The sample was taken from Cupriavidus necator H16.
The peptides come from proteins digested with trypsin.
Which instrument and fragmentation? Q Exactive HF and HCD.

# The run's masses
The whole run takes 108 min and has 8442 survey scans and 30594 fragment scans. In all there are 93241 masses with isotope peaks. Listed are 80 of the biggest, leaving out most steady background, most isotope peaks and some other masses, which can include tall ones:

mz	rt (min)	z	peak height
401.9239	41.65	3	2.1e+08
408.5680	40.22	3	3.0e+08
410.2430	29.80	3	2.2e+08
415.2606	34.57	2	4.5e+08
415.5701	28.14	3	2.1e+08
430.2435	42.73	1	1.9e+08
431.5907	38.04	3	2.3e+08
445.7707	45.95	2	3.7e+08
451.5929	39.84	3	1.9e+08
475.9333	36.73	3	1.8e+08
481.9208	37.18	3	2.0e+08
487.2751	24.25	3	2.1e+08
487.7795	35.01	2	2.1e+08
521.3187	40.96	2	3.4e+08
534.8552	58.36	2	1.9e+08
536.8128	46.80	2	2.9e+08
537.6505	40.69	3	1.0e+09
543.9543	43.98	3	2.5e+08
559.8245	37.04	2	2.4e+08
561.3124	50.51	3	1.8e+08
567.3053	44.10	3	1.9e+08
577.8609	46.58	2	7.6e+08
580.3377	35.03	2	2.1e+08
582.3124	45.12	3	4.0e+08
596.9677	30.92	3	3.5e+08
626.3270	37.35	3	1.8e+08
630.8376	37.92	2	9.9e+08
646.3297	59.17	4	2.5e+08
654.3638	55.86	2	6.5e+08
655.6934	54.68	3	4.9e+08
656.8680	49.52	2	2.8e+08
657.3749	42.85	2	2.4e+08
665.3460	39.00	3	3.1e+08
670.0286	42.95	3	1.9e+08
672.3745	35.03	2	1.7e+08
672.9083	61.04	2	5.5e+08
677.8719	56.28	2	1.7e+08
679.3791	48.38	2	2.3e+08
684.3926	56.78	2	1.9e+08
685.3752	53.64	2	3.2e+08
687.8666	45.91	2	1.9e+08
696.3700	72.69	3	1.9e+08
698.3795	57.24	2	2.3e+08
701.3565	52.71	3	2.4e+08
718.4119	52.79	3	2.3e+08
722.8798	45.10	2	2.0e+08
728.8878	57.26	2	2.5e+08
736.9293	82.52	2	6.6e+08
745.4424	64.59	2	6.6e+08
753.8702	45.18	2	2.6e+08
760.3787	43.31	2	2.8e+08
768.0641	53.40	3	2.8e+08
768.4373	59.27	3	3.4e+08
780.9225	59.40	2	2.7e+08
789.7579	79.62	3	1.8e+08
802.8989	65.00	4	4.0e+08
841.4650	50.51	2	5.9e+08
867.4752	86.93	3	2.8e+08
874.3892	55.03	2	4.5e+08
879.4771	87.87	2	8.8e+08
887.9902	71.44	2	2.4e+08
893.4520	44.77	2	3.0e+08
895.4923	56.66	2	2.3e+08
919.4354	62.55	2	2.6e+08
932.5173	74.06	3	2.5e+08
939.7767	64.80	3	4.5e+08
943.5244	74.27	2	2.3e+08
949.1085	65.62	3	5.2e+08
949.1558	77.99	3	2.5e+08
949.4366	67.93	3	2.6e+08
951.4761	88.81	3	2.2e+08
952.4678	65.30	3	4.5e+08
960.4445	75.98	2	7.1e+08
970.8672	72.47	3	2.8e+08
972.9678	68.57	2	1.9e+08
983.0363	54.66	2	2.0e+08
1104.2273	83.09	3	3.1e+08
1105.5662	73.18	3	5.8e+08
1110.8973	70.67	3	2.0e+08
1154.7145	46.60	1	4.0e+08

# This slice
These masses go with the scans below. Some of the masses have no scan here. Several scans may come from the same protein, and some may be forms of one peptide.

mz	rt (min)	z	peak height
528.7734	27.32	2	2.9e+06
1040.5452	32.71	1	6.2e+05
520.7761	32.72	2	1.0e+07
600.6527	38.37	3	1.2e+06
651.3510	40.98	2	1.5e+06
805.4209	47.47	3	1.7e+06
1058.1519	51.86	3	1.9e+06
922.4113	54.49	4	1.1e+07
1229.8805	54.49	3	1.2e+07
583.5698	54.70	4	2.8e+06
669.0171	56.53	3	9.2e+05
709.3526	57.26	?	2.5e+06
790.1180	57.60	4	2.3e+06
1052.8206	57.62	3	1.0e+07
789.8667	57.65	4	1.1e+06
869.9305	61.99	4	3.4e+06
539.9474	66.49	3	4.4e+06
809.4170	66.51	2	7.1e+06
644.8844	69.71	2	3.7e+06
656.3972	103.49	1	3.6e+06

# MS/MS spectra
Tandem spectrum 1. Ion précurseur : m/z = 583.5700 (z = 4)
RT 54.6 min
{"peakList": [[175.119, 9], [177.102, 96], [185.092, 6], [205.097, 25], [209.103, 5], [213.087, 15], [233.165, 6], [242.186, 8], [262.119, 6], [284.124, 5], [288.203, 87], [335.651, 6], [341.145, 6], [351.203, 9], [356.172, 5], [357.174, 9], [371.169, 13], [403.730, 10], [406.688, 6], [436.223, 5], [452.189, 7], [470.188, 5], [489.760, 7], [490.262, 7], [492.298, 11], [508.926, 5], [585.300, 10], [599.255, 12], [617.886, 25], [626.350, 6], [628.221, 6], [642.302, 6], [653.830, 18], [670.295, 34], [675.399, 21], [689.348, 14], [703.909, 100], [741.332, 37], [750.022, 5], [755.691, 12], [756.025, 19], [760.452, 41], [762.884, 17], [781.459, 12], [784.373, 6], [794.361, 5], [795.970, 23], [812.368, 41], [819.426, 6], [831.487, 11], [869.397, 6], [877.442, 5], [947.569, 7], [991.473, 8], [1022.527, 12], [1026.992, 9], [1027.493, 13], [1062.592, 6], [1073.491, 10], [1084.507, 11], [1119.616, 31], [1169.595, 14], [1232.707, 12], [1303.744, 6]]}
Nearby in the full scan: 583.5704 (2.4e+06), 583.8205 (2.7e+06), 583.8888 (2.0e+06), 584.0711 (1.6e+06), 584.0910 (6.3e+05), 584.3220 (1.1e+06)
Peptide call: GHGEAFAAALGDALLRPAPLDLR
Est. probability: 0.99
Fragment matches:
* 175.119 = y1 +R
* 288.203 = y2 +L
* 781.459 = y7
* 617.886 = y11^2+
* 675.399 = y12^2+ +D
* 703.909 = y13^2+ +G
* 760.452 = y14^2+ +L
* 795.970 = y15^2+ +A
* 831.487 = y16^2+ +A
* 452.189 = b5
* 599.255 = b6 +F
* 670.295 = b7 +A
* 335.651 = b7^2+
* 741.332 = b8 +A
* 371.169 = b8^2+
* 812.368 = b9 +A
* 406.688 = b9^2+
* 1022.527 = b21^2+
* 794.361 = b9-H2O
* 642.302 = a7
* 784.373 = a9

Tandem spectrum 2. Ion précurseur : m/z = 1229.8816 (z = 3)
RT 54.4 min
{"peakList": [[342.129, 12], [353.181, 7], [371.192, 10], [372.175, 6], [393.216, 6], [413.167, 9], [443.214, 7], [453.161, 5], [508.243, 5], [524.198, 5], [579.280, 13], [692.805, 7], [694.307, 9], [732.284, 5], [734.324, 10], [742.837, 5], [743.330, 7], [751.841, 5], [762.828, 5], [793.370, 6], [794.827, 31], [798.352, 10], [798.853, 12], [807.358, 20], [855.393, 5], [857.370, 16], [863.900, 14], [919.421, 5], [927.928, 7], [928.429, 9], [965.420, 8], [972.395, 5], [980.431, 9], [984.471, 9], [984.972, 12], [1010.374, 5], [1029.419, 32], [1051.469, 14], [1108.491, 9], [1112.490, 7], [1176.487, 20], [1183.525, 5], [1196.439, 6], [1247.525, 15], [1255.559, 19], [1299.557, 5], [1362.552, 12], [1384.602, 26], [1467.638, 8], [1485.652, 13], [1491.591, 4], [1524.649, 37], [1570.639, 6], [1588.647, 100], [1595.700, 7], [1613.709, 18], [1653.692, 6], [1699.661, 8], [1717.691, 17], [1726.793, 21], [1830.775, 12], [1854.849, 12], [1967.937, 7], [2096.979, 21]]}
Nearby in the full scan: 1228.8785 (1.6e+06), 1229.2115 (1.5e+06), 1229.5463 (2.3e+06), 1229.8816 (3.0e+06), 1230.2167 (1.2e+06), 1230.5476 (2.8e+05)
Peptide call: IEEALDGHDAGFETQLQLEPEDAFGDYDADM[Oxidation]VK as its M+3 isotope
Est. probability: 0.99
Fragment matches:
* 393.216 = y3 +M[Oxidation]VK
* 508.243 = y4 +D
* 579.280 = y5 +A
* 694.307 = y6 +D
* 857.370 = y7 +Y
* 972.395 = y8 +D
* 1029.419 = y9 +G
* 1176.487 = y10 +F
* 1247.525 = y11 +A
* 1362.552 = y12 +D
* 1491.591 = y13 +E
* 1588.647 = y14 +P
* 794.827 = y14^2+
* 1717.691 = y15 +E
* 1830.775 = y16 +L
* 372.175 = b3 +IEE
* 443.214 = b4 +A
* 980.431 = b9
* 1051.469 = b10 +A
* 1108.491 = b11 +G
* 1255.559 = b12 +F
* 1384.602 = b13 +E
* 692.805 = b13^2+
* 1485.652 = b14 +T
* 743.330 = b14^2+
* 1613.709 = b15 +Q
* 807.358 = b15^2+
* 1726.793 = b16 +L
* 863.900 = b16^2+
* 1854.849 = b17 +Q
* 927.928 = b17^2+
* 1967.937 = b18 +L
* 984.471 = b18^2+
* 2096.979 = b19 +E
* 793.370 = y7-CH4SO
* 965.420 = y9-CH4SO
* 1112.490 = y10-CH4SO
* 1183.525 = y11-CH4SO
* 1524.649 = y14-CH4SO
* 1570.639 = y14-H2O
* 762.828 = y14-CH4SO^2+
* 1653.692 = y15-CH4SO
* 1467.638 = b14-H2O
* 734.324 = b14-H2O^2+
* 1595.700 = b15-H2O
* 798.352 = b15-H2O^2+
* 855.393 = b16-NH3^2+
* 919.421 = b17-NH3^2+
* 342.129 = int. PED
* 353.181 = int. QLE-H2O
* 371.192 = int. QLE
* 413.167 = int. PEDA
* 798.853 = b15-H2O^2+ iso1
* 928.429 = b17^2+ iso1
* 984.972 = b18^2+ iso1

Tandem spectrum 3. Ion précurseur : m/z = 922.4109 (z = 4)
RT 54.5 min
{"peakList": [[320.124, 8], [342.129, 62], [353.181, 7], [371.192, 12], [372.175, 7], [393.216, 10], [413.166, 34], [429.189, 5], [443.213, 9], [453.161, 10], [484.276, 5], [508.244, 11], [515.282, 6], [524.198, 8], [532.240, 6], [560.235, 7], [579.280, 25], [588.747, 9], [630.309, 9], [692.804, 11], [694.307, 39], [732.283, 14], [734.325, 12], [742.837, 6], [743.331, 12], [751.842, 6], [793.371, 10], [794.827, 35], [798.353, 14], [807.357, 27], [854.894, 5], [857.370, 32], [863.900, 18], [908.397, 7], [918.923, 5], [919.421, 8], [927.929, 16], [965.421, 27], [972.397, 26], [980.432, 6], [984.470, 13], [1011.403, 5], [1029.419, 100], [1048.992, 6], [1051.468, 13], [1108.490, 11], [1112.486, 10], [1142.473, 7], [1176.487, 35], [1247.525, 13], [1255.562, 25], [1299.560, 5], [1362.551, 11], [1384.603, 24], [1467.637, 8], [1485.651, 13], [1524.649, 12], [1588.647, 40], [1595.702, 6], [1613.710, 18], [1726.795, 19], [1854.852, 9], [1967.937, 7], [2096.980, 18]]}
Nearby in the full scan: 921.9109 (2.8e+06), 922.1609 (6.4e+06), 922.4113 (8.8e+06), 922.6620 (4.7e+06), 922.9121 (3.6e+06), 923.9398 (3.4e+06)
Peptide call: IEEALDGHDAGFETQLQLEPEDAFGDYDADM[Oxidation]VK as its M+2 isotope
Est. probability: 0.99
Fragment matches:
* 393.216 = y3 +M[Oxidation]VK
* 508.244 = y4 +D
* 579.280 = y5 +A
* 694.307 = y6 +D
* 857.370 = y7 +Y
* 429.189 = y7^2+
* 972.397 = y8 +D
* 1029.419 = y9 +G
* 1176.487 = y10 +F
* 588.747 = y10^2+
* 1247.525 = y11 +A
* 1362.551 = y12 +D
* 1588.647 = y14 +PE
* 794.827 = y14^2+
* 372.175 = b3 +IEE
* 443.213 = b4 +A
* 980.432 = b9
* 1051.468 = b10 +A
* 1108.490 = b11 +G
* 1255.562 = b12 +F
* 1384.603 = b13 +E
* 692.804 = b13^2+
* 1485.651 = b14 +T
* 743.331 = b14^2+
* 1613.710 = b15 +Q
* 807.357 = b15^2+
* 1726.795 = b16 +L
* 863.900 = b16^2+
* 1854.852 = b17 +Q
* 927.929 = b17^2+
* 1967.937 = b18 +L
* 984.470 = b18^2+
* 2096.980 = b19 +E
* 1048.992 = b19^2+
* 515.282 = y5-CH4SO
* 630.309 = y6-CH4SO
* 793.371 = y7-CH4SO
* 908.397 = y8-CH4SO
* 965.421 = y9-CH4SO
* 1011.403 = y9-H2O
* 1112.486 = y10-CH4SO
* 1524.649 = y14-CH4SO
* 1467.637 = b14-H2O
* 734.325 = b14-H2O^2+
* 1595.702 = b15-H2O
* 798.353 = b15-H2O^2+
* 854.894 = b16-H2O^2+
* 918.923 = b17-H2O^2+
* 919.421 = b17-NH3^2+
* 320.124 = int. FGD
* 342.129 = int. PED
* 353.181 = int. QLE-H2O
* 371.192 = int. QLE
* 413.166 = int. PEDA
* 484.276 = int. LQLE
* 560.235 = int. PEDAF

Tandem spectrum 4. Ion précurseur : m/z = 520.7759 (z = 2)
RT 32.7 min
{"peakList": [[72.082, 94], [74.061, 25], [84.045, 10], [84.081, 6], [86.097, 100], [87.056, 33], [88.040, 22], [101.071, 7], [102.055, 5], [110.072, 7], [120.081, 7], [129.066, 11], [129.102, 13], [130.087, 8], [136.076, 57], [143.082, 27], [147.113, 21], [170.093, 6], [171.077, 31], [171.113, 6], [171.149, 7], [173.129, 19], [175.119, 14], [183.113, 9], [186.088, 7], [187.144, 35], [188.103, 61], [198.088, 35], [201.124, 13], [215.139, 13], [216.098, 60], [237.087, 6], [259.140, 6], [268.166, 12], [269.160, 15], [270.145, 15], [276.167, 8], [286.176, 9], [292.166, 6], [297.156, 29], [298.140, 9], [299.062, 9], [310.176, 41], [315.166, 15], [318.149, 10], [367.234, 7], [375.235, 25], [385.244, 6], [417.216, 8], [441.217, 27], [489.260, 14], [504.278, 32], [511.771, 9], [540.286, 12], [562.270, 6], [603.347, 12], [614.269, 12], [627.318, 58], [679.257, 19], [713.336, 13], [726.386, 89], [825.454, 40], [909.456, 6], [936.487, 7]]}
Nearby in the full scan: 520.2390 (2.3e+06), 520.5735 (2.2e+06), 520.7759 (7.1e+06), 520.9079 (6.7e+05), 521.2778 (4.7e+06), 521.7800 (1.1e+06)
Peptide call: NTVVSVMYK
Est. probability: 0.99
Fragment matches:
* 147.113 = y1 +K
* 310.176 = y2 +Y
* 441.217 = y3 +M
* 540.286 = y4 +V
* 627.318 = y5 +S
* 726.386 = y6 +V
* 825.454 = y7 +V
* 216.098 = b2 +NT
* 315.166 = b3 +V
* 129.102 = y1-H2O
* 130.087 = y1-NH3
* 292.166 = y2-H2O
* 198.088 = b2-H2O
* 297.156 = b3-H2O
* 298.140 = b3-NH3
* 87.056 = a1
* 188.103 = a2
* 511.771 = p-H2O^2+
* 173.129 = int. TV-CO
* 183.113 = int. TV-H2O
* 201.124 = int. TV
* 268.166 = int. VVS-H2O
* 286.176 = int. VVS
* 318.149 = int. SVM
* 385.244 = int. VVSV
* 417.216 = int. VSVM
* 72.082 = V immonium
* 74.061 = T immonium
* 84.081 = K-NH3 immonium
* 136.076 = Y immonium
Likely interfering peptide: TPSDYDYNVEVTR [z=3] - y1 175.119, y2 276.167, y3 375.235, y4 504.278, y5 603.347, b6 679.257

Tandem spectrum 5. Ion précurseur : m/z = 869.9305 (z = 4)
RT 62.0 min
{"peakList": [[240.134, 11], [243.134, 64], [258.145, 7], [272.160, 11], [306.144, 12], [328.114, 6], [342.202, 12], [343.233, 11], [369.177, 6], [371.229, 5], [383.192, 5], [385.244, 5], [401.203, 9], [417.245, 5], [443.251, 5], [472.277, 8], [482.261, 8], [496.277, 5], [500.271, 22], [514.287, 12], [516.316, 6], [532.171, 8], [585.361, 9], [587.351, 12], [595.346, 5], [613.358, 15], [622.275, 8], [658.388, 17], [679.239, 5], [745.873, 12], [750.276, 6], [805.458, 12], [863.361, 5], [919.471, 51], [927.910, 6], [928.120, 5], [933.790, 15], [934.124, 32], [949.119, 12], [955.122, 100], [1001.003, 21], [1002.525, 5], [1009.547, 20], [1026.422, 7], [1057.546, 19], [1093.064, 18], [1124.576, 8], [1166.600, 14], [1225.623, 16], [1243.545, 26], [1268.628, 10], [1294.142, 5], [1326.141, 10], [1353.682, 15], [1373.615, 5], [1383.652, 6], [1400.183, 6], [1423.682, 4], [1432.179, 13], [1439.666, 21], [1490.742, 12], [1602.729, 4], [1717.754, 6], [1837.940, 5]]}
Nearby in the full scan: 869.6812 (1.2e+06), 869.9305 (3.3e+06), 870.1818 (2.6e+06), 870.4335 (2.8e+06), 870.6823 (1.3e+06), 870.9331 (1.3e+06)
Peptide call: IEVTGLPDN[Deamidated]GM[Oxidation]FALYPHLHQTDGFFAAVLER as its M+1 isotope
Est. probability: 0.90
Fragment matches:
* 417.245 = y3 +LER
* 516.316 = y4 +V
* 587.351 = y5 +A
* 658.388 = y6 +A
* 805.458 = y7 +F
* 1009.547 = y9 +GF
* 1124.576 = y10 +D
* 1225.623 = y11 +T
* 1353.682 = y12 +Q
* 1490.742 = y13 +H
* 745.873 = y13^2+
* 1837.940 = y16 +PHL
* 919.471 = y16^2+
* 1001.003 = y17^2+ +Y
* 1057.546 = y18^2+ +L
* 1093.064 = y19^2+ +A
* 1166.600 = y20^2+ +F
* 1268.628 = y22^2+ +GM[Oxidation]
* 1326.141 = y23^2+ +N[Deamidated]
* 1383.652 = y24^2+ +D
* 1432.179 = y25^2+ +P
* 955.122 = y25^3+
* 243.134 = b2 +IE
* 342.202 = b3 +V
* 443.251 = b4 +T
* 500.271 = b5 +G
* 613.358 = b6 +L
* 496.277 = y9-H2O^2+
* 1294.142 = y23-CH4SO^2+
* 1400.183 = y25-CH4SO^2+
* 482.261 = b5-H2O
* 595.346 = b6-H2O
* 472.277 = a5
* 585.361 = a6
* 240.134 = int. VTG-H2O
* 258.145 = int. VTG
* 272.160 = int. TGL
* 328.114 = int. PDN[Deamidated]
* 371.229 = int. VTGL
* 383.192 = int. GLPD
* 532.171 = int. PDN[Deamidated]GM[Oxidation]
* 679.239 = int. PDN[Deamidated]GM[Oxidation]F

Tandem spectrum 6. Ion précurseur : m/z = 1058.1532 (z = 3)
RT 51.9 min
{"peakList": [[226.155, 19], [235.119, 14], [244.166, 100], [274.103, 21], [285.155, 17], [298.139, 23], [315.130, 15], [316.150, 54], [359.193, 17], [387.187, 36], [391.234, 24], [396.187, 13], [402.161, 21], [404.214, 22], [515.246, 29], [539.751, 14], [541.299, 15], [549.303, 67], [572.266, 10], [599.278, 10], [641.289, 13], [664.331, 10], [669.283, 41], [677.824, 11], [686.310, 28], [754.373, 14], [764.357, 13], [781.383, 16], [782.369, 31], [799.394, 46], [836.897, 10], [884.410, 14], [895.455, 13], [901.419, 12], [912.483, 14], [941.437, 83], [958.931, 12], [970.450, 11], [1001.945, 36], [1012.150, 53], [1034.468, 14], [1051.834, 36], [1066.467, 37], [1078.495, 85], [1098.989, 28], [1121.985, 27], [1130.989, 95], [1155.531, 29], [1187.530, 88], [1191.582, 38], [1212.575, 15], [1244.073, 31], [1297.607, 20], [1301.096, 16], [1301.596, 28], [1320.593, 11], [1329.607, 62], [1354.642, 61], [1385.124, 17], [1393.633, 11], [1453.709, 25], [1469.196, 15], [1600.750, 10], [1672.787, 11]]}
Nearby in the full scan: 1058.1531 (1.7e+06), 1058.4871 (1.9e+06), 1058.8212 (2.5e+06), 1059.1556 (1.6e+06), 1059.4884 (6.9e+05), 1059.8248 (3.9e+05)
Peptide call: LSDAQGNLIEESDEAM[Oxidation]VYLHGGYDGTFPK
Est. probability: 0.99
Fragment matches:
* 244.166 = y2 +PK
* 391.234 = y3 +F
* 549.303 = y5 +GT
* 664.331 = y6 +D
* 884.410 = y8 +GY
* 941.437 = y9 +G
* 1078.495 = y10 +H
* 539.751 = y10^2+
* 1191.582 = y11 +L
* 1354.642 = y12 +Y
* 677.824 = y12^2+
* 1453.709 = y13 +V
* 1600.750 = y14 +M[Oxidation]
* 1001.945 = y18^2+
* 1066.467 = y19^2+ +E
* 1130.989 = y20^2+ +E
* 1187.530 = y21^2+ +I
* 1244.073 = y22^2+ +L
* 1301.096 = y23^2+ +N
* 1329.607 = y24^2+ +G
* 1393.633 = y25^2+ +Q
* 316.150 = b3 +LSD
* 387.187 = b4 +A
* 515.246 = b5 +Q
* 572.266 = b6 +G
* 686.310 = b7 +N
* 799.394 = b8 +L
* 912.483 = b9 +I
* 226.155 = y2-H2O
* 1034.468 = y19-CH4SO^2+
* 1098.989 = y20-CH4SO^2+
* 1121.985 = y20-H2O^2+
* 1155.531 = y21-CH4SO^2+
* 1297.607 = y24-CH4SO^2+
* 1320.593 = y24-H2O^2+
* 1385.124 = y25-NH3^2+
* 298.139 = b3-H2O
* 669.283 = b7-NH3
* 781.383 = b8-H2O
* 782.369 = b8-NH3
* 895.455 = b9-NH3
* 359.193 = a4
* 274.103 = int. SDA
* 285.155 = int. GNL
* 315.130 = int. DAQ
* 402.161 = int. SDAQ
* 1301.596 = y23^2+ iso1

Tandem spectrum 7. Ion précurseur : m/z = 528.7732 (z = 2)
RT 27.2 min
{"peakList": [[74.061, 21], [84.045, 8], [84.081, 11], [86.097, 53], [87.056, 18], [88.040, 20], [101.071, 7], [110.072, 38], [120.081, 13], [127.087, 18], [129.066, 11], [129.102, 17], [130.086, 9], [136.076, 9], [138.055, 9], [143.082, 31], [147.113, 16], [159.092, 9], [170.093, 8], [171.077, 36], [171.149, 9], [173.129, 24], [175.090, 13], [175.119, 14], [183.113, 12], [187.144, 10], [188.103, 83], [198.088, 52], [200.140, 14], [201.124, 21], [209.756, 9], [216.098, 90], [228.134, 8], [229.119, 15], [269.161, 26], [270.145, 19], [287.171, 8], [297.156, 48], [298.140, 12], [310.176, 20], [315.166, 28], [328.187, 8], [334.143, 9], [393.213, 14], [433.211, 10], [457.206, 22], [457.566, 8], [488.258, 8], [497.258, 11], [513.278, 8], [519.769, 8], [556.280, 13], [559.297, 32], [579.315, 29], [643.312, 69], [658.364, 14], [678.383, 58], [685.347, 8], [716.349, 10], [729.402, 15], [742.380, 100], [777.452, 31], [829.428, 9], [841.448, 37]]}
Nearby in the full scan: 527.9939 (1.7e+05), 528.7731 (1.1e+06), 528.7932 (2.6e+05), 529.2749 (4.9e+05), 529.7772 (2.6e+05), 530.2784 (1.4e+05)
Compared with scan 4, the neutral mass is about 15.99 Da heavier. Recurring here: scan 4's b2, b3, y1 and y2. Shifted by that mass: scan 4's y3 to 457.206, y4 to 556.280, y5 to 643.312, y6 to 742.380, y7 to 841.448.
Peptide call: NTVVSVM[Oxidation]YK
Est. probability: 0.99
Fragment matches:
* 147.113 = y1 +K
* 310.176 = y2 +Y
* 457.206 = y3 +M[Oxidation]
* 556.280 = y4 +V
* 643.312 = y5 +S
* 742.380 = y6 +V
* 841.448 = y7 +V
* 216.098 = b2 +NT
* 315.166 = b3 +V
* 129.102 = y1-H2O
* 130.086 = y1-NH3
* 393.213 = y3-CH4SO
* 579.315 = y5-CH4SO
* 678.383 = y6-CH4SO
* 777.452 = y7-CH4SO
* 198.088 = b2-H2O
* 297.156 = b3-H2O
* 298.140 = b3-NH3
* 87.056 = a1
* 188.103 = a2
* 287.171 = a3
* 519.769 = p-H2O^2+
* 173.129 = int. TV-CO
* 183.113 = int. TV-H2O
* 201.124 = int. TV
* 334.143 = int. SVM[Oxidation]
* 433.211 = int. VSVM[Oxidation]
* 74.061 = T immonium
* 84.081 = K-NH3 immonium
* 136.076 = Y immonium

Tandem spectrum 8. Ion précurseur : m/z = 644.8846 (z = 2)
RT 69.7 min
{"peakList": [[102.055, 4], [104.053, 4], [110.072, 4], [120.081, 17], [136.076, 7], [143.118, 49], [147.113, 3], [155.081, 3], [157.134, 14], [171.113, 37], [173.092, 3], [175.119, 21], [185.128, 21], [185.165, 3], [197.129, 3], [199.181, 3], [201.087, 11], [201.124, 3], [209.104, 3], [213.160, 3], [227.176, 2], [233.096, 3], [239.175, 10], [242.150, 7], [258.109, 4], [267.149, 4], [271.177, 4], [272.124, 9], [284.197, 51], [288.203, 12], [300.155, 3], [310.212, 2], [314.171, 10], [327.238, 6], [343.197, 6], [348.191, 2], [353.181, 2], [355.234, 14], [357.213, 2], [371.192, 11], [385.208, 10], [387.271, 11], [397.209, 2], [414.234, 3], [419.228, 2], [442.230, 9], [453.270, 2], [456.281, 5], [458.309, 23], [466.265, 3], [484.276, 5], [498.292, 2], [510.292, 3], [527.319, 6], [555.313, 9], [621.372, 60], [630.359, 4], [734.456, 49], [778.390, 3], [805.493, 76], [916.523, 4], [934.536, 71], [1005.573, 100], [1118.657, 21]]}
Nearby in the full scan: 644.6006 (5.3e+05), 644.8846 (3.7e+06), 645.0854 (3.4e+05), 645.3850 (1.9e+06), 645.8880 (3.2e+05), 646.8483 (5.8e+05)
Peptide call: GIIAEAIYAVLR
Est. probability: 0.99
Fragment matches:
* 175.119 = y1 +R
* 288.203 = y2 +L
* 387.271 = y3 +V
* 458.309 = y4 +A
* 621.372 = y5 +Y
* 734.456 = y6 +I
* 805.493 = y7 +A
* 934.536 = y8 +E
* 1005.573 = y9 +A
* 1118.657 = y10 +I
* 171.113 = b2 +GI
* 284.197 = b3 +I
* 355.234 = b4 +A
* 484.276 = b5 +E
* 555.313 = b6 +A
* 271.177 = y2-NH3
* 916.523 = y8-H2O
* 466.265 = b5-H2O
* 143.118 = a2
* 327.238 = a4
* 456.281 = a5
* 527.319 = a6
* 157.134 = int. IA-CO
* 173.092 = int. AE-CO
* 185.128 = int. IA
* 185.165 = int. VL-CO
* 199.181 = int. II-CO
* 201.087 = int. AE
* 213.160 = int. VL
* 227.176 = int. II
* 272.124 = int. AEA
* 314.171 = int. IAE
* 348.191 = int. AIY
* 385.208 = int. IAEA
* 419.228 = int. AIYA
* 102.055 = E immonium
* 136.076 = Y immonium

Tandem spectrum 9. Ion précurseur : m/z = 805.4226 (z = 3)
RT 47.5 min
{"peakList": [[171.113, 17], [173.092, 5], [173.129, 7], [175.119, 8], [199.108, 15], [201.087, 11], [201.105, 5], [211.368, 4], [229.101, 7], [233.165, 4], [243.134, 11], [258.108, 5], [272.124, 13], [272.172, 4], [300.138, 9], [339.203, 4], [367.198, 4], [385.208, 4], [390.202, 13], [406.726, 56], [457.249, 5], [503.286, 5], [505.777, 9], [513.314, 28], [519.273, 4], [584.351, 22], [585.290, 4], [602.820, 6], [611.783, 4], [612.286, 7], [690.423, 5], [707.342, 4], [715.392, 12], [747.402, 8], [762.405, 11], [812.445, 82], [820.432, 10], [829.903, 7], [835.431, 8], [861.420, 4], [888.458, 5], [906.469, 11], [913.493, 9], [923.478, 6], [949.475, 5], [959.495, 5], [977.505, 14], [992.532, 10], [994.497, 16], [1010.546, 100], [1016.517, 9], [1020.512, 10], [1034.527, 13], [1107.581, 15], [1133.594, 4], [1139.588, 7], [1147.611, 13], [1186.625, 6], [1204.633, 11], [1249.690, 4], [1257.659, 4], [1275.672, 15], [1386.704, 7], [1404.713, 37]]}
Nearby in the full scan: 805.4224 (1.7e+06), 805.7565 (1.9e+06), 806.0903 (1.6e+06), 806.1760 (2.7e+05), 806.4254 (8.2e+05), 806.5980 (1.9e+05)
Peptide call: EAALAELHAAGLGAEPTPMAPAGIR
Est. probability: 0.99
Fragment matches:
* 175.119 = y1 +R
* 513.314 = y5
* 584.351 = y6 +A
* 715.392 = y7 +M
* 812.445 = y8 +P
* 406.726 = y8^2+
* 913.493 = y9 +T
* 457.249 = y9^2+
* 1010.546 = y10 +P
* 505.777 = y10^2+
* 1139.588 = y11 +E
* 1107.581 = y23^2+
* 762.405 = y24^3+ +A
* 201.087 = b2 +EA
* 272.124 = b3 +A
* 385.208 = b4 +L
* 585.290 = b6 +AE
* 835.431 = b8 +LH
* 906.469 = b9 +A
* 977.505 = b10 +A
* 1034.527 = b11 +G
* 1147.611 = b12 +L
* 1204.633 = b13 +G
* 602.820 = b13^2+
* 1275.672 = b14 +A
* 1404.713 = b15 +E
* 992.532 = y10-H2O
* 367.198 = b4-H2O
* 888.458 = b9-H2O
* 959.495 = b10-H2O
* 1016.517 = b11-H2O
* 1186.625 = b13-H2O
* 1257.659 = b14-H2O
* 1386.704 = b15-H2O
* 173.092 = a2
* 171.113 = int. GL
* 199.108 = int. PT
* 201.105 = int. PM-CO
* 229.101 = int. PM
* 243.134 = int. EL
* 258.108 = int. GAE
* 300.138 = int. PMA
* 339.203 = int. PAGI

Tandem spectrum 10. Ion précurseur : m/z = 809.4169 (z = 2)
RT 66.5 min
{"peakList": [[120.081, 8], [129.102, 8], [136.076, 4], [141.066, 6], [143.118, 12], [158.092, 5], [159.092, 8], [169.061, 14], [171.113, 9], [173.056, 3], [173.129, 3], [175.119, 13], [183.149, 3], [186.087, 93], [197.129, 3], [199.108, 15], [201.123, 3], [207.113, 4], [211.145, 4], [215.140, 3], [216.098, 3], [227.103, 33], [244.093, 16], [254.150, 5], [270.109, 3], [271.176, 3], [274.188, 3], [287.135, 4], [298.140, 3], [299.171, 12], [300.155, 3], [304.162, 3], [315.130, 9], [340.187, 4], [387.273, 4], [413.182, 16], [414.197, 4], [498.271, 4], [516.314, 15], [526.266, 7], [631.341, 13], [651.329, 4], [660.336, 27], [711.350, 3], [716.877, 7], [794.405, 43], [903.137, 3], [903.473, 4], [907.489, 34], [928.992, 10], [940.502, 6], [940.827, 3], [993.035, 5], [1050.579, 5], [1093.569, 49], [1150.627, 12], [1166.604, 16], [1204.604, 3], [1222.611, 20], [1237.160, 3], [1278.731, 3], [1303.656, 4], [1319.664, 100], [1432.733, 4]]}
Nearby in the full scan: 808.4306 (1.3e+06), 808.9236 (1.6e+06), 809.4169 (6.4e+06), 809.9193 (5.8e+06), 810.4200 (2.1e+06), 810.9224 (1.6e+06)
Peptide call: ANLPEWLYDELVR
Est. probability: 0.99
Fragment matches:
* 175.119 = y1 +R
* 274.188 = y2 +V
* 387.273 = y3 +L
* 516.314 = y4 +E
* 631.341 = y5 +D
* 794.405 = y6 +Y
* 907.489 = y7 +L
* 1093.569 = y8 +W
* 1222.611 = y9 +E
* 1319.664 = y10 +P
* 660.336 = y10^2+
* 716.877 = y11^2+ +L
* 186.087 = b2 +AN
* 299.171 = b3 +L
* 711.350 = b6 +PEW
* 1204.604 = y9-H2O
* 651.329 = y10-H2O^2+
* 169.061 = b2-NH3
* 158.092 = a2
* 271.176 = a3
* 183.149 = int. LP-CO
* 199.108 = int. PE-CO
* 211.145 = int. LP
* 227.103 = int. PE
* 340.187 = int. LPE
* 413.182 = int. PEW
* 526.266 = int. LPEW
* 136.076 = Y immonium
* 159.092 = W immonium

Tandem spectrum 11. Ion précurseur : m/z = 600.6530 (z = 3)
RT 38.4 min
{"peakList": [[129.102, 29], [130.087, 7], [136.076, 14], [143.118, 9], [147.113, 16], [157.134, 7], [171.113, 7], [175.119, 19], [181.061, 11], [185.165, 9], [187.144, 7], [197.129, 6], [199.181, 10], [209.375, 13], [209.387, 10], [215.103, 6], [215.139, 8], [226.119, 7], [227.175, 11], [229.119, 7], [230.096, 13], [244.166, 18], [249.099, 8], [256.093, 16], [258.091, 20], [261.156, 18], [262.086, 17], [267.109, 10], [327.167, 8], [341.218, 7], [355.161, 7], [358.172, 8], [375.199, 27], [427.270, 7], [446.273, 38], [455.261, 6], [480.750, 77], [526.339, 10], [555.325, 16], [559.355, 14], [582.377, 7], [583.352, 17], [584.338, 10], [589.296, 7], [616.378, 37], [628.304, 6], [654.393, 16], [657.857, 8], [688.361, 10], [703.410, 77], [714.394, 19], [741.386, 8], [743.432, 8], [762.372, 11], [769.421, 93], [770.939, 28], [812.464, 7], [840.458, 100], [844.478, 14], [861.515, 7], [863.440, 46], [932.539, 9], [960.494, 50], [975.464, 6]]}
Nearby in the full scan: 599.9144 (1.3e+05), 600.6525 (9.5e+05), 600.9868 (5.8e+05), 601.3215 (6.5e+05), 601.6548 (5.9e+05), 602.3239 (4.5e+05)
Peptide call: ADRVLVDAPC[Carbamidomethyl]SGLGTLR
Est. probability: 0.99
Fragment matches:
* 175.119 = y1 +R
* 446.273 = y4 +GTL
* 559.355 = y5 +L
* 616.378 = y6 +G
* 703.410 = y7 +S
* 863.440 = y8 +C[Carbamidomethyl]
* 960.494 = y9 +P
* 480.750 = y9^2+
* 555.325 = b5
* 654.393 = b6 +V
* 769.421 = b7 +D
* 840.458 = b8 +A
* 812.464 = a8
* 143.118 = int. GL-CO
* 171.113 = int. GL
* 187.144 = int. TL-CO
* 197.129 = int. TL-H2O
* 215.103 = int. VD
* 215.139 = int. TL
* 230.096 = int. PC[Carbamidomethyl]-CO
* 258.091 = int. PC[Carbamidomethyl]

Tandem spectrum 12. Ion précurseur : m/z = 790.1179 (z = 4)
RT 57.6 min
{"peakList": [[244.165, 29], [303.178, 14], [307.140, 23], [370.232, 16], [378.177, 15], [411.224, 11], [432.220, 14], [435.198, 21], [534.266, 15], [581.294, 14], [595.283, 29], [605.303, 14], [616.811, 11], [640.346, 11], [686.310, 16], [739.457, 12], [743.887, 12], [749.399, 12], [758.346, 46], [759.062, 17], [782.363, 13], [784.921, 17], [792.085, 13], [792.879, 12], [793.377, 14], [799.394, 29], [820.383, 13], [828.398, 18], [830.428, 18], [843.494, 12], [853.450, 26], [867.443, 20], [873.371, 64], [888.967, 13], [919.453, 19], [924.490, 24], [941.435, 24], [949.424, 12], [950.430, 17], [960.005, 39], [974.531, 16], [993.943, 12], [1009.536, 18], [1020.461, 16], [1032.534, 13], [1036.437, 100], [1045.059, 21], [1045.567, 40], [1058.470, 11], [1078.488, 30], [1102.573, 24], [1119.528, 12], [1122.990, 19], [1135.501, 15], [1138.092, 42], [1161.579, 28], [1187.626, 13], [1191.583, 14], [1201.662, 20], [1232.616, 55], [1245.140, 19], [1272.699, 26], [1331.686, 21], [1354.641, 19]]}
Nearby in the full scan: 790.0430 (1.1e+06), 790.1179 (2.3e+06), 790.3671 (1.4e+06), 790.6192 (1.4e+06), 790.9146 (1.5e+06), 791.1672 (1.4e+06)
Peptide call: LSDAQGNLIEESDEAMVYLHGGYDGTFPK as its M+1 isotope
Est. probability: 0.90
Fragment matches:
* 244.165 = y2 +PK
* 941.435 = y9
* 1078.488 = y10 +H
* 1191.583 = y11 +L
* 1354.641 = y12 +Y
* 792.879 = y14^2+ +MV
* 828.398 = y15^2+ +A
* 950.430 = y17^2+ +DE
* 993.943 = y18^2+ +S
* 1058.470 = y19^2+ +E
* 1122.990 = y20^2+ +E
* 686.310 = b7
* 799.394 = b8 +L
* 782.363 = b8-NH3
* 793.377 = y14^2+ iso1

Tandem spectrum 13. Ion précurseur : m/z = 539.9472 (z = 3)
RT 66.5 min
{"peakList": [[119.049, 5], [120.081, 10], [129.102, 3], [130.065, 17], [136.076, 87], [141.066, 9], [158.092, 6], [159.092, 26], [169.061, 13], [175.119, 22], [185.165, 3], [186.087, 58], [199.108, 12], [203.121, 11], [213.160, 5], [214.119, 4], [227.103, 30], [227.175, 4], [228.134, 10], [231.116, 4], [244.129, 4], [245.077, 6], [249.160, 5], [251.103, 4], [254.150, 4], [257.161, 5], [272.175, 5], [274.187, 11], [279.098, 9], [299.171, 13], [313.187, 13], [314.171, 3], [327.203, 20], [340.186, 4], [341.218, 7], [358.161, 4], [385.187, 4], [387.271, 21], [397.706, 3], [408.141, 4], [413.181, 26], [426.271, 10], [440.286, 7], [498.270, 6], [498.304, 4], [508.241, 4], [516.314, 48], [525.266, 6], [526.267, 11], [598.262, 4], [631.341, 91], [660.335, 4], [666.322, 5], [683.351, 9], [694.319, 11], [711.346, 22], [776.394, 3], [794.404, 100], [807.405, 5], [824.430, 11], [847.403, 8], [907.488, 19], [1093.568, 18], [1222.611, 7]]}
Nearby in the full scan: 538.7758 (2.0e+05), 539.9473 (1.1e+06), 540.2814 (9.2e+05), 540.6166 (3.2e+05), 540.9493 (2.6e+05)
Same neutral mass as scan 10, at another charge and at about the same time. Shared peaks include that scan's y3, y4, y5, y6, y7, y8, y9 and y10^2+.
Peptide call: ANLPEWLYDELVR
Est. probability: 0.99
Fragment matches:
* 175.119 = y1 +R
* 274.187 = y2 +V
* 387.271 = y3 +L
* 516.314 = y4 +E
* 631.341 = y5 +D
* 794.404 = y6 +Y
* 397.706 = y6^2+
* 907.488 = y7 +L
* 1093.568 = y8 +W
* 1222.611 = y9 +E
* 660.335 = y10^2+ +P
* 186.087 = b2 +AN
* 299.171 = b3 +L
* 525.266 = b5 +PE
* 711.346 = b6 +W
* 824.430 = b7 +L
* 257.161 = y2-NH3
* 498.304 = y4-H2O
* 776.394 = y6-H2O
* 169.061 = b2-NH3
* 508.241 = b5-NH3
* 694.319 = b6-NH3
* 807.405 = b7-NH3
* 158.092 = a2
* 683.351 = a6
* 185.165 = int. LV-CO
* 199.108 = int. PE-CO
* 213.160 = int. LV
* 227.103 = int. PE
* 228.134 = int. NL
* 245.077 = int. DE
* 251.103 = int. YD-CO
* 279.098 = int. YD
* 340.186 = int. LPE
* 358.161 = int. DEL
* 408.141 = int. YDE
* 413.181 = int. PEW
* 526.267 = int. LPEW
* 136.076 = Y immonium
* 159.092 = W immonium

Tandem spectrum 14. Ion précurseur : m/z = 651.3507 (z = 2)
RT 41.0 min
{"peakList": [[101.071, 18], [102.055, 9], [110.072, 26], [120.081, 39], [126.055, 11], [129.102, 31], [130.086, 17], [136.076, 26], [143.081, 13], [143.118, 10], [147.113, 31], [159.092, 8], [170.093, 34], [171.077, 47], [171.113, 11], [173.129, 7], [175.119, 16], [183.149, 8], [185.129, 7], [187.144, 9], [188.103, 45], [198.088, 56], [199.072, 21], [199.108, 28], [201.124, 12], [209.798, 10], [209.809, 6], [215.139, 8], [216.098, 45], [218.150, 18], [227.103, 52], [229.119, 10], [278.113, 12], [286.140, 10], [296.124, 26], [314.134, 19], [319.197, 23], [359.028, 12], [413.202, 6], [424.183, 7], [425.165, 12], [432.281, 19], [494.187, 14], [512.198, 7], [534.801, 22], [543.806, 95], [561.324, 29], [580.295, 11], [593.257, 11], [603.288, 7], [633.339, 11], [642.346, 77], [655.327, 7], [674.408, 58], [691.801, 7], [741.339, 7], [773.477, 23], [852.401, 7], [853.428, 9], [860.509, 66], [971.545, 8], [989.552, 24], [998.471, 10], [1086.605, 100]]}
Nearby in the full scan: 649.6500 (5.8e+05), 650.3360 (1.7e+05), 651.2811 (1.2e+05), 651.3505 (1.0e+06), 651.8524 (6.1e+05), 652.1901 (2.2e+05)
Peptide call: QSPESVLELTAK
Est. probability: 0.99
Fragment matches:
* 147.113 = y1 +K
* 218.150 = y2 +A
* 319.197 = y3 +T
* 432.281 = y4 +L
* 561.324 = y5 +E
* 674.408 = y6 +L
* 773.477 = y7 +V
* 860.509 = y8 +S
* 989.552 = y9 +E
* 1086.605 = y10 +P
* 543.806 = y10^2+
* 216.098 = b2 +QS
* 129.102 = y1-H2O
* 130.086 = y1-NH3
* 201.124 = y2-NH3
* 971.545 = y9-H2O
* 534.801 = y10-H2O^2+
* 198.088 = b2-H2O
* 199.072 = b2-NH3
* 296.124 = b3-NH3
* 424.183 = b4-H2O
* 425.165 = b4-NH3
* 512.198 = b5-NH3
* 101.071 = a1
* 188.103 = a2
* 642.346 = p-H2O^2+
* 187.144 = int. LT-CO
* 199.108 = int. PE-CO
* 215.139 = int. LT
* 227.103 = int. PE
* 314.134 = int. SPE
* 413.202 = int. PESV
* 655.327 = int. PESVLE
* 102.055 = E immonium

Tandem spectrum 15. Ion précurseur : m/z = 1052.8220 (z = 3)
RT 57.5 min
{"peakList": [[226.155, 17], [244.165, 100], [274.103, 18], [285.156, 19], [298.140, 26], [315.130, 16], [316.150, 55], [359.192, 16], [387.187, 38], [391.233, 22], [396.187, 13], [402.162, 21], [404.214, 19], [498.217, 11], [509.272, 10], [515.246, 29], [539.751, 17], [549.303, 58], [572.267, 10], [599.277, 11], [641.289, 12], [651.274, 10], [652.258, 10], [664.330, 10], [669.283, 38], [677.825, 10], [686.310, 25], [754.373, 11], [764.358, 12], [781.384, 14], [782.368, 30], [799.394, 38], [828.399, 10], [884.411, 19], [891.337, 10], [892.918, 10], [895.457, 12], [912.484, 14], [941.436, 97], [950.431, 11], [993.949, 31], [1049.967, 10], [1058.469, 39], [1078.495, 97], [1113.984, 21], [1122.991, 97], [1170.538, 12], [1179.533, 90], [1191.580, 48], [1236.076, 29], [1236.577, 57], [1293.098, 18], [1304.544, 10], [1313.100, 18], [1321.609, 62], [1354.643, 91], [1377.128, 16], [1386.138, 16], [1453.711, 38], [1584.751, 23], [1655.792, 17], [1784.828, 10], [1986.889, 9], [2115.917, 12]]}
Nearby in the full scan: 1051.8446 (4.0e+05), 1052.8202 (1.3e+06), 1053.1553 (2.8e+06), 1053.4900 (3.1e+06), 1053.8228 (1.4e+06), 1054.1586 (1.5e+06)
Compared with scan 6, this peptide measures about 15.99 Da lighter. Shared peaks include scan 6's y8, y9, y10, y10^2+, y11, y12, y12^2+ and y13. Shifted by that mass, divided by the ion's charge: scan 6's y14 to 1584.751, y18^2+ to 993.949, y19^2+ to 1058.469, y20^2+ to 1122.991, y21^2+ to 1179.533.
Peptide call: LSDAQGNLIEESDEAMVYLHGGYDGTFPK
Est. probability: 0.99
Fragment matches:
* 244.165 = y2 +PK
* 391.233 = y3 +F
* 549.303 = y5 +GT
* 664.330 = y6 +D
* 884.411 = y8 +GY
* 941.436 = y9 +G
* 1078.495 = y10 +H
* 539.751 = y10^2+
* 1191.580 = y11 +L
* 1354.643 = y12 +Y
* 677.825 = y12^2+
* 1453.711 = y13 +V
* 1584.751 = y14 +M
* 1655.792 = y15 +A
* 828.399 = y15^2+
* 1784.828 = y16 +E
* 892.918 = y16^2+
* 950.431 = y17^2+ +D
* 1986.889 = y18 +S
* 993.949 = y18^2+
* 2115.917 = y19 +E
* 1058.469 = y19^2+
* 1122.991 = y20^2+ +E
* 1179.533 = y21^2+ +I
* 1236.076 = y22^2+ +L
* 1293.098 = y23^2+ +N
* 1321.609 = y24^2+ +G
* 316.150 = b3 +LSD
* 387.187 = b4 +A
* 515.246 = b5 +Q
* 572.267 = b6 +G
* 686.310 = b7 +N
* 799.394 = b8 +L
* 912.484 = b9 +I
* 226.155 = y2-H2O
* 1113.984 = y20-H2O^2+
* 1170.538 = y21-H2O^2+
* 1313.100 = y24-NH3^2+
* 1377.128 = y25-NH3^2+
* 298.140 = b3-H2O
* 498.217 = b5-NH3
* 669.283 = b7-NH3
* 781.384 = b8-H2O
* 782.368 = b8-NH3
* 895.457 = b9-NH3
* 359.192 = a4
* 274.103 = int. SDA
* 285.156 = int. GNL
* 315.130 = int. DAQ
* 402.162 = int. SDAQ
* 1236.577 = y22^2+ iso1

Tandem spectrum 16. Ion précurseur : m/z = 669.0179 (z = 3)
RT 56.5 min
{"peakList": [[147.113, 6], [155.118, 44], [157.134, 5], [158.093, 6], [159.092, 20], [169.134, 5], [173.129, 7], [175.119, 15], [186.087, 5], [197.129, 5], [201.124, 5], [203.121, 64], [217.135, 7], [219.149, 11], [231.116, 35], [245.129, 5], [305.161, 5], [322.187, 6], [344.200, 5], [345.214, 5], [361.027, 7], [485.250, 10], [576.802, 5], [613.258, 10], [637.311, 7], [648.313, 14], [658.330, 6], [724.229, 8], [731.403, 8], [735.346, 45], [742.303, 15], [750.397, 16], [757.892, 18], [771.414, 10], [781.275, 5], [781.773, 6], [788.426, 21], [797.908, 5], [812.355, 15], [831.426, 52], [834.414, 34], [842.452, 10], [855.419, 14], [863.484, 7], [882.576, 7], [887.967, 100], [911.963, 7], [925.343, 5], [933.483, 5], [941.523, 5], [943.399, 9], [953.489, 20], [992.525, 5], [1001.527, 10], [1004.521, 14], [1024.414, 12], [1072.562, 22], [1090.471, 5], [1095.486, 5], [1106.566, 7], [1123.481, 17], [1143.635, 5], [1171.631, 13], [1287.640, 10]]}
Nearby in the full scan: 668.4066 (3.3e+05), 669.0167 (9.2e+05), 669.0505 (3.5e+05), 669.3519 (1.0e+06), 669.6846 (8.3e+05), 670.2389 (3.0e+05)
Peptide call: VMLFARPADAVVSYYFR
Est. probability: 0.99
Fragment matches:
* 175.119 = y1 +R
* 322.187 = y2 +F
* 485.250 = y3 +Y
* 648.313 = y4 +Y
* 735.346 = y5 +S
* 834.414 = y6 +V
* 933.483 = y7 +V
* 1004.521 = y8 +A
* 1287.640 = y11 +PAD
* 757.892 = y13^2+ +AR
* 831.426 = y14^2+ +F
* 887.967 = y15^2+ +L
* 953.489 = y16^2+ +M
* 231.116 = b2 +VM
* 344.200 = b3 +L
* 1001.527 = b9
* 1072.562 = b10 +A
* 1171.631 = b11 +V
* 158.093 = y1-NH3
* 305.161 = y2-NH3
* 203.121 = a2
* 1143.635 = a11

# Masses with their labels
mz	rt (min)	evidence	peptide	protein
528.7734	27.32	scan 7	NTVVSVM[Oxidation]YK	slpA
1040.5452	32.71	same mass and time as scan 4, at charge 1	NTVVSVMYK	slpA
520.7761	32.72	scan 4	NTVVSVMYK	slpA
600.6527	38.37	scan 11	ADRVLVDAPC[Carbamidomethyl]SGLGTLR	sun1
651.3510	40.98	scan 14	QSPESVLELTAK	sun1
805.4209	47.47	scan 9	EAALAELHAAGLGAEPTPMAPAGIR	sun1
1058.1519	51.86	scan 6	LSDAQGNLIEESDEAM[Oxidation]VYLHGGYDGTFPK	slpA
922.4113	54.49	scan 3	IEEALDGHDAGFETQLQLEPEDAFGDYDADM[Oxidation]VK as its M+2 isotope	slpA
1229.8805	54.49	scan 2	IEEALDGHDAGFETQLQLEPEDAFGDYDADM[Oxidation]VK as its M+3 isotope	slpA
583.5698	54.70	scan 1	GHGEAFAAALGDALLRPAPLDLR	sun1
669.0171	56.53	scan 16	VMLFARPADAVVSYYFR	sun1
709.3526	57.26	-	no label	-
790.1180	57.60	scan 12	LSDAQGNLIEESDEAMVYLHGGYDGTFPK as its M+1 isotope	slpA
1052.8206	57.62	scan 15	LSDAQGNLIEESDEAMVYLHGGYDGTFPK	slpA
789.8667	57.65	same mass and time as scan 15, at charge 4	LSDAQGNLIEESDEAMVYLHGGYDGTFPK	slpA
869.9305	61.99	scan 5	IEVTGLPDN[Deamidated]GM[Oxidation]FALYPHLHQTDGFFAAVLER as its M+1 isotope	sun1
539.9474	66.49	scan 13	ANLPEWLYDELVR	sun1
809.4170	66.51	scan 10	ANLPEWLYDELVR	sun1
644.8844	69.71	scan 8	GIIAEAIYAVLR	sun1
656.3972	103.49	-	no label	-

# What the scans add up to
- Scans 1, 5, 8, 9, 10, 11, 13, 14 and 16: 8 peptides of RsmB/NOP family class I SAM-dependent RNA methyltransferase (sun1, Q0K7A5). These scans cover residues 62-78, 89-100, 163-198, 207-231, 340-356, 365-376 and 434-464 of its 466 residues.
- Scans 2, 3, 4, 6, 7, 12 and 15: 3 peptides of peptidylprolyl isomerase (slpA, Q0KCC2). These scans cover residues 15-85 of its 184 residues.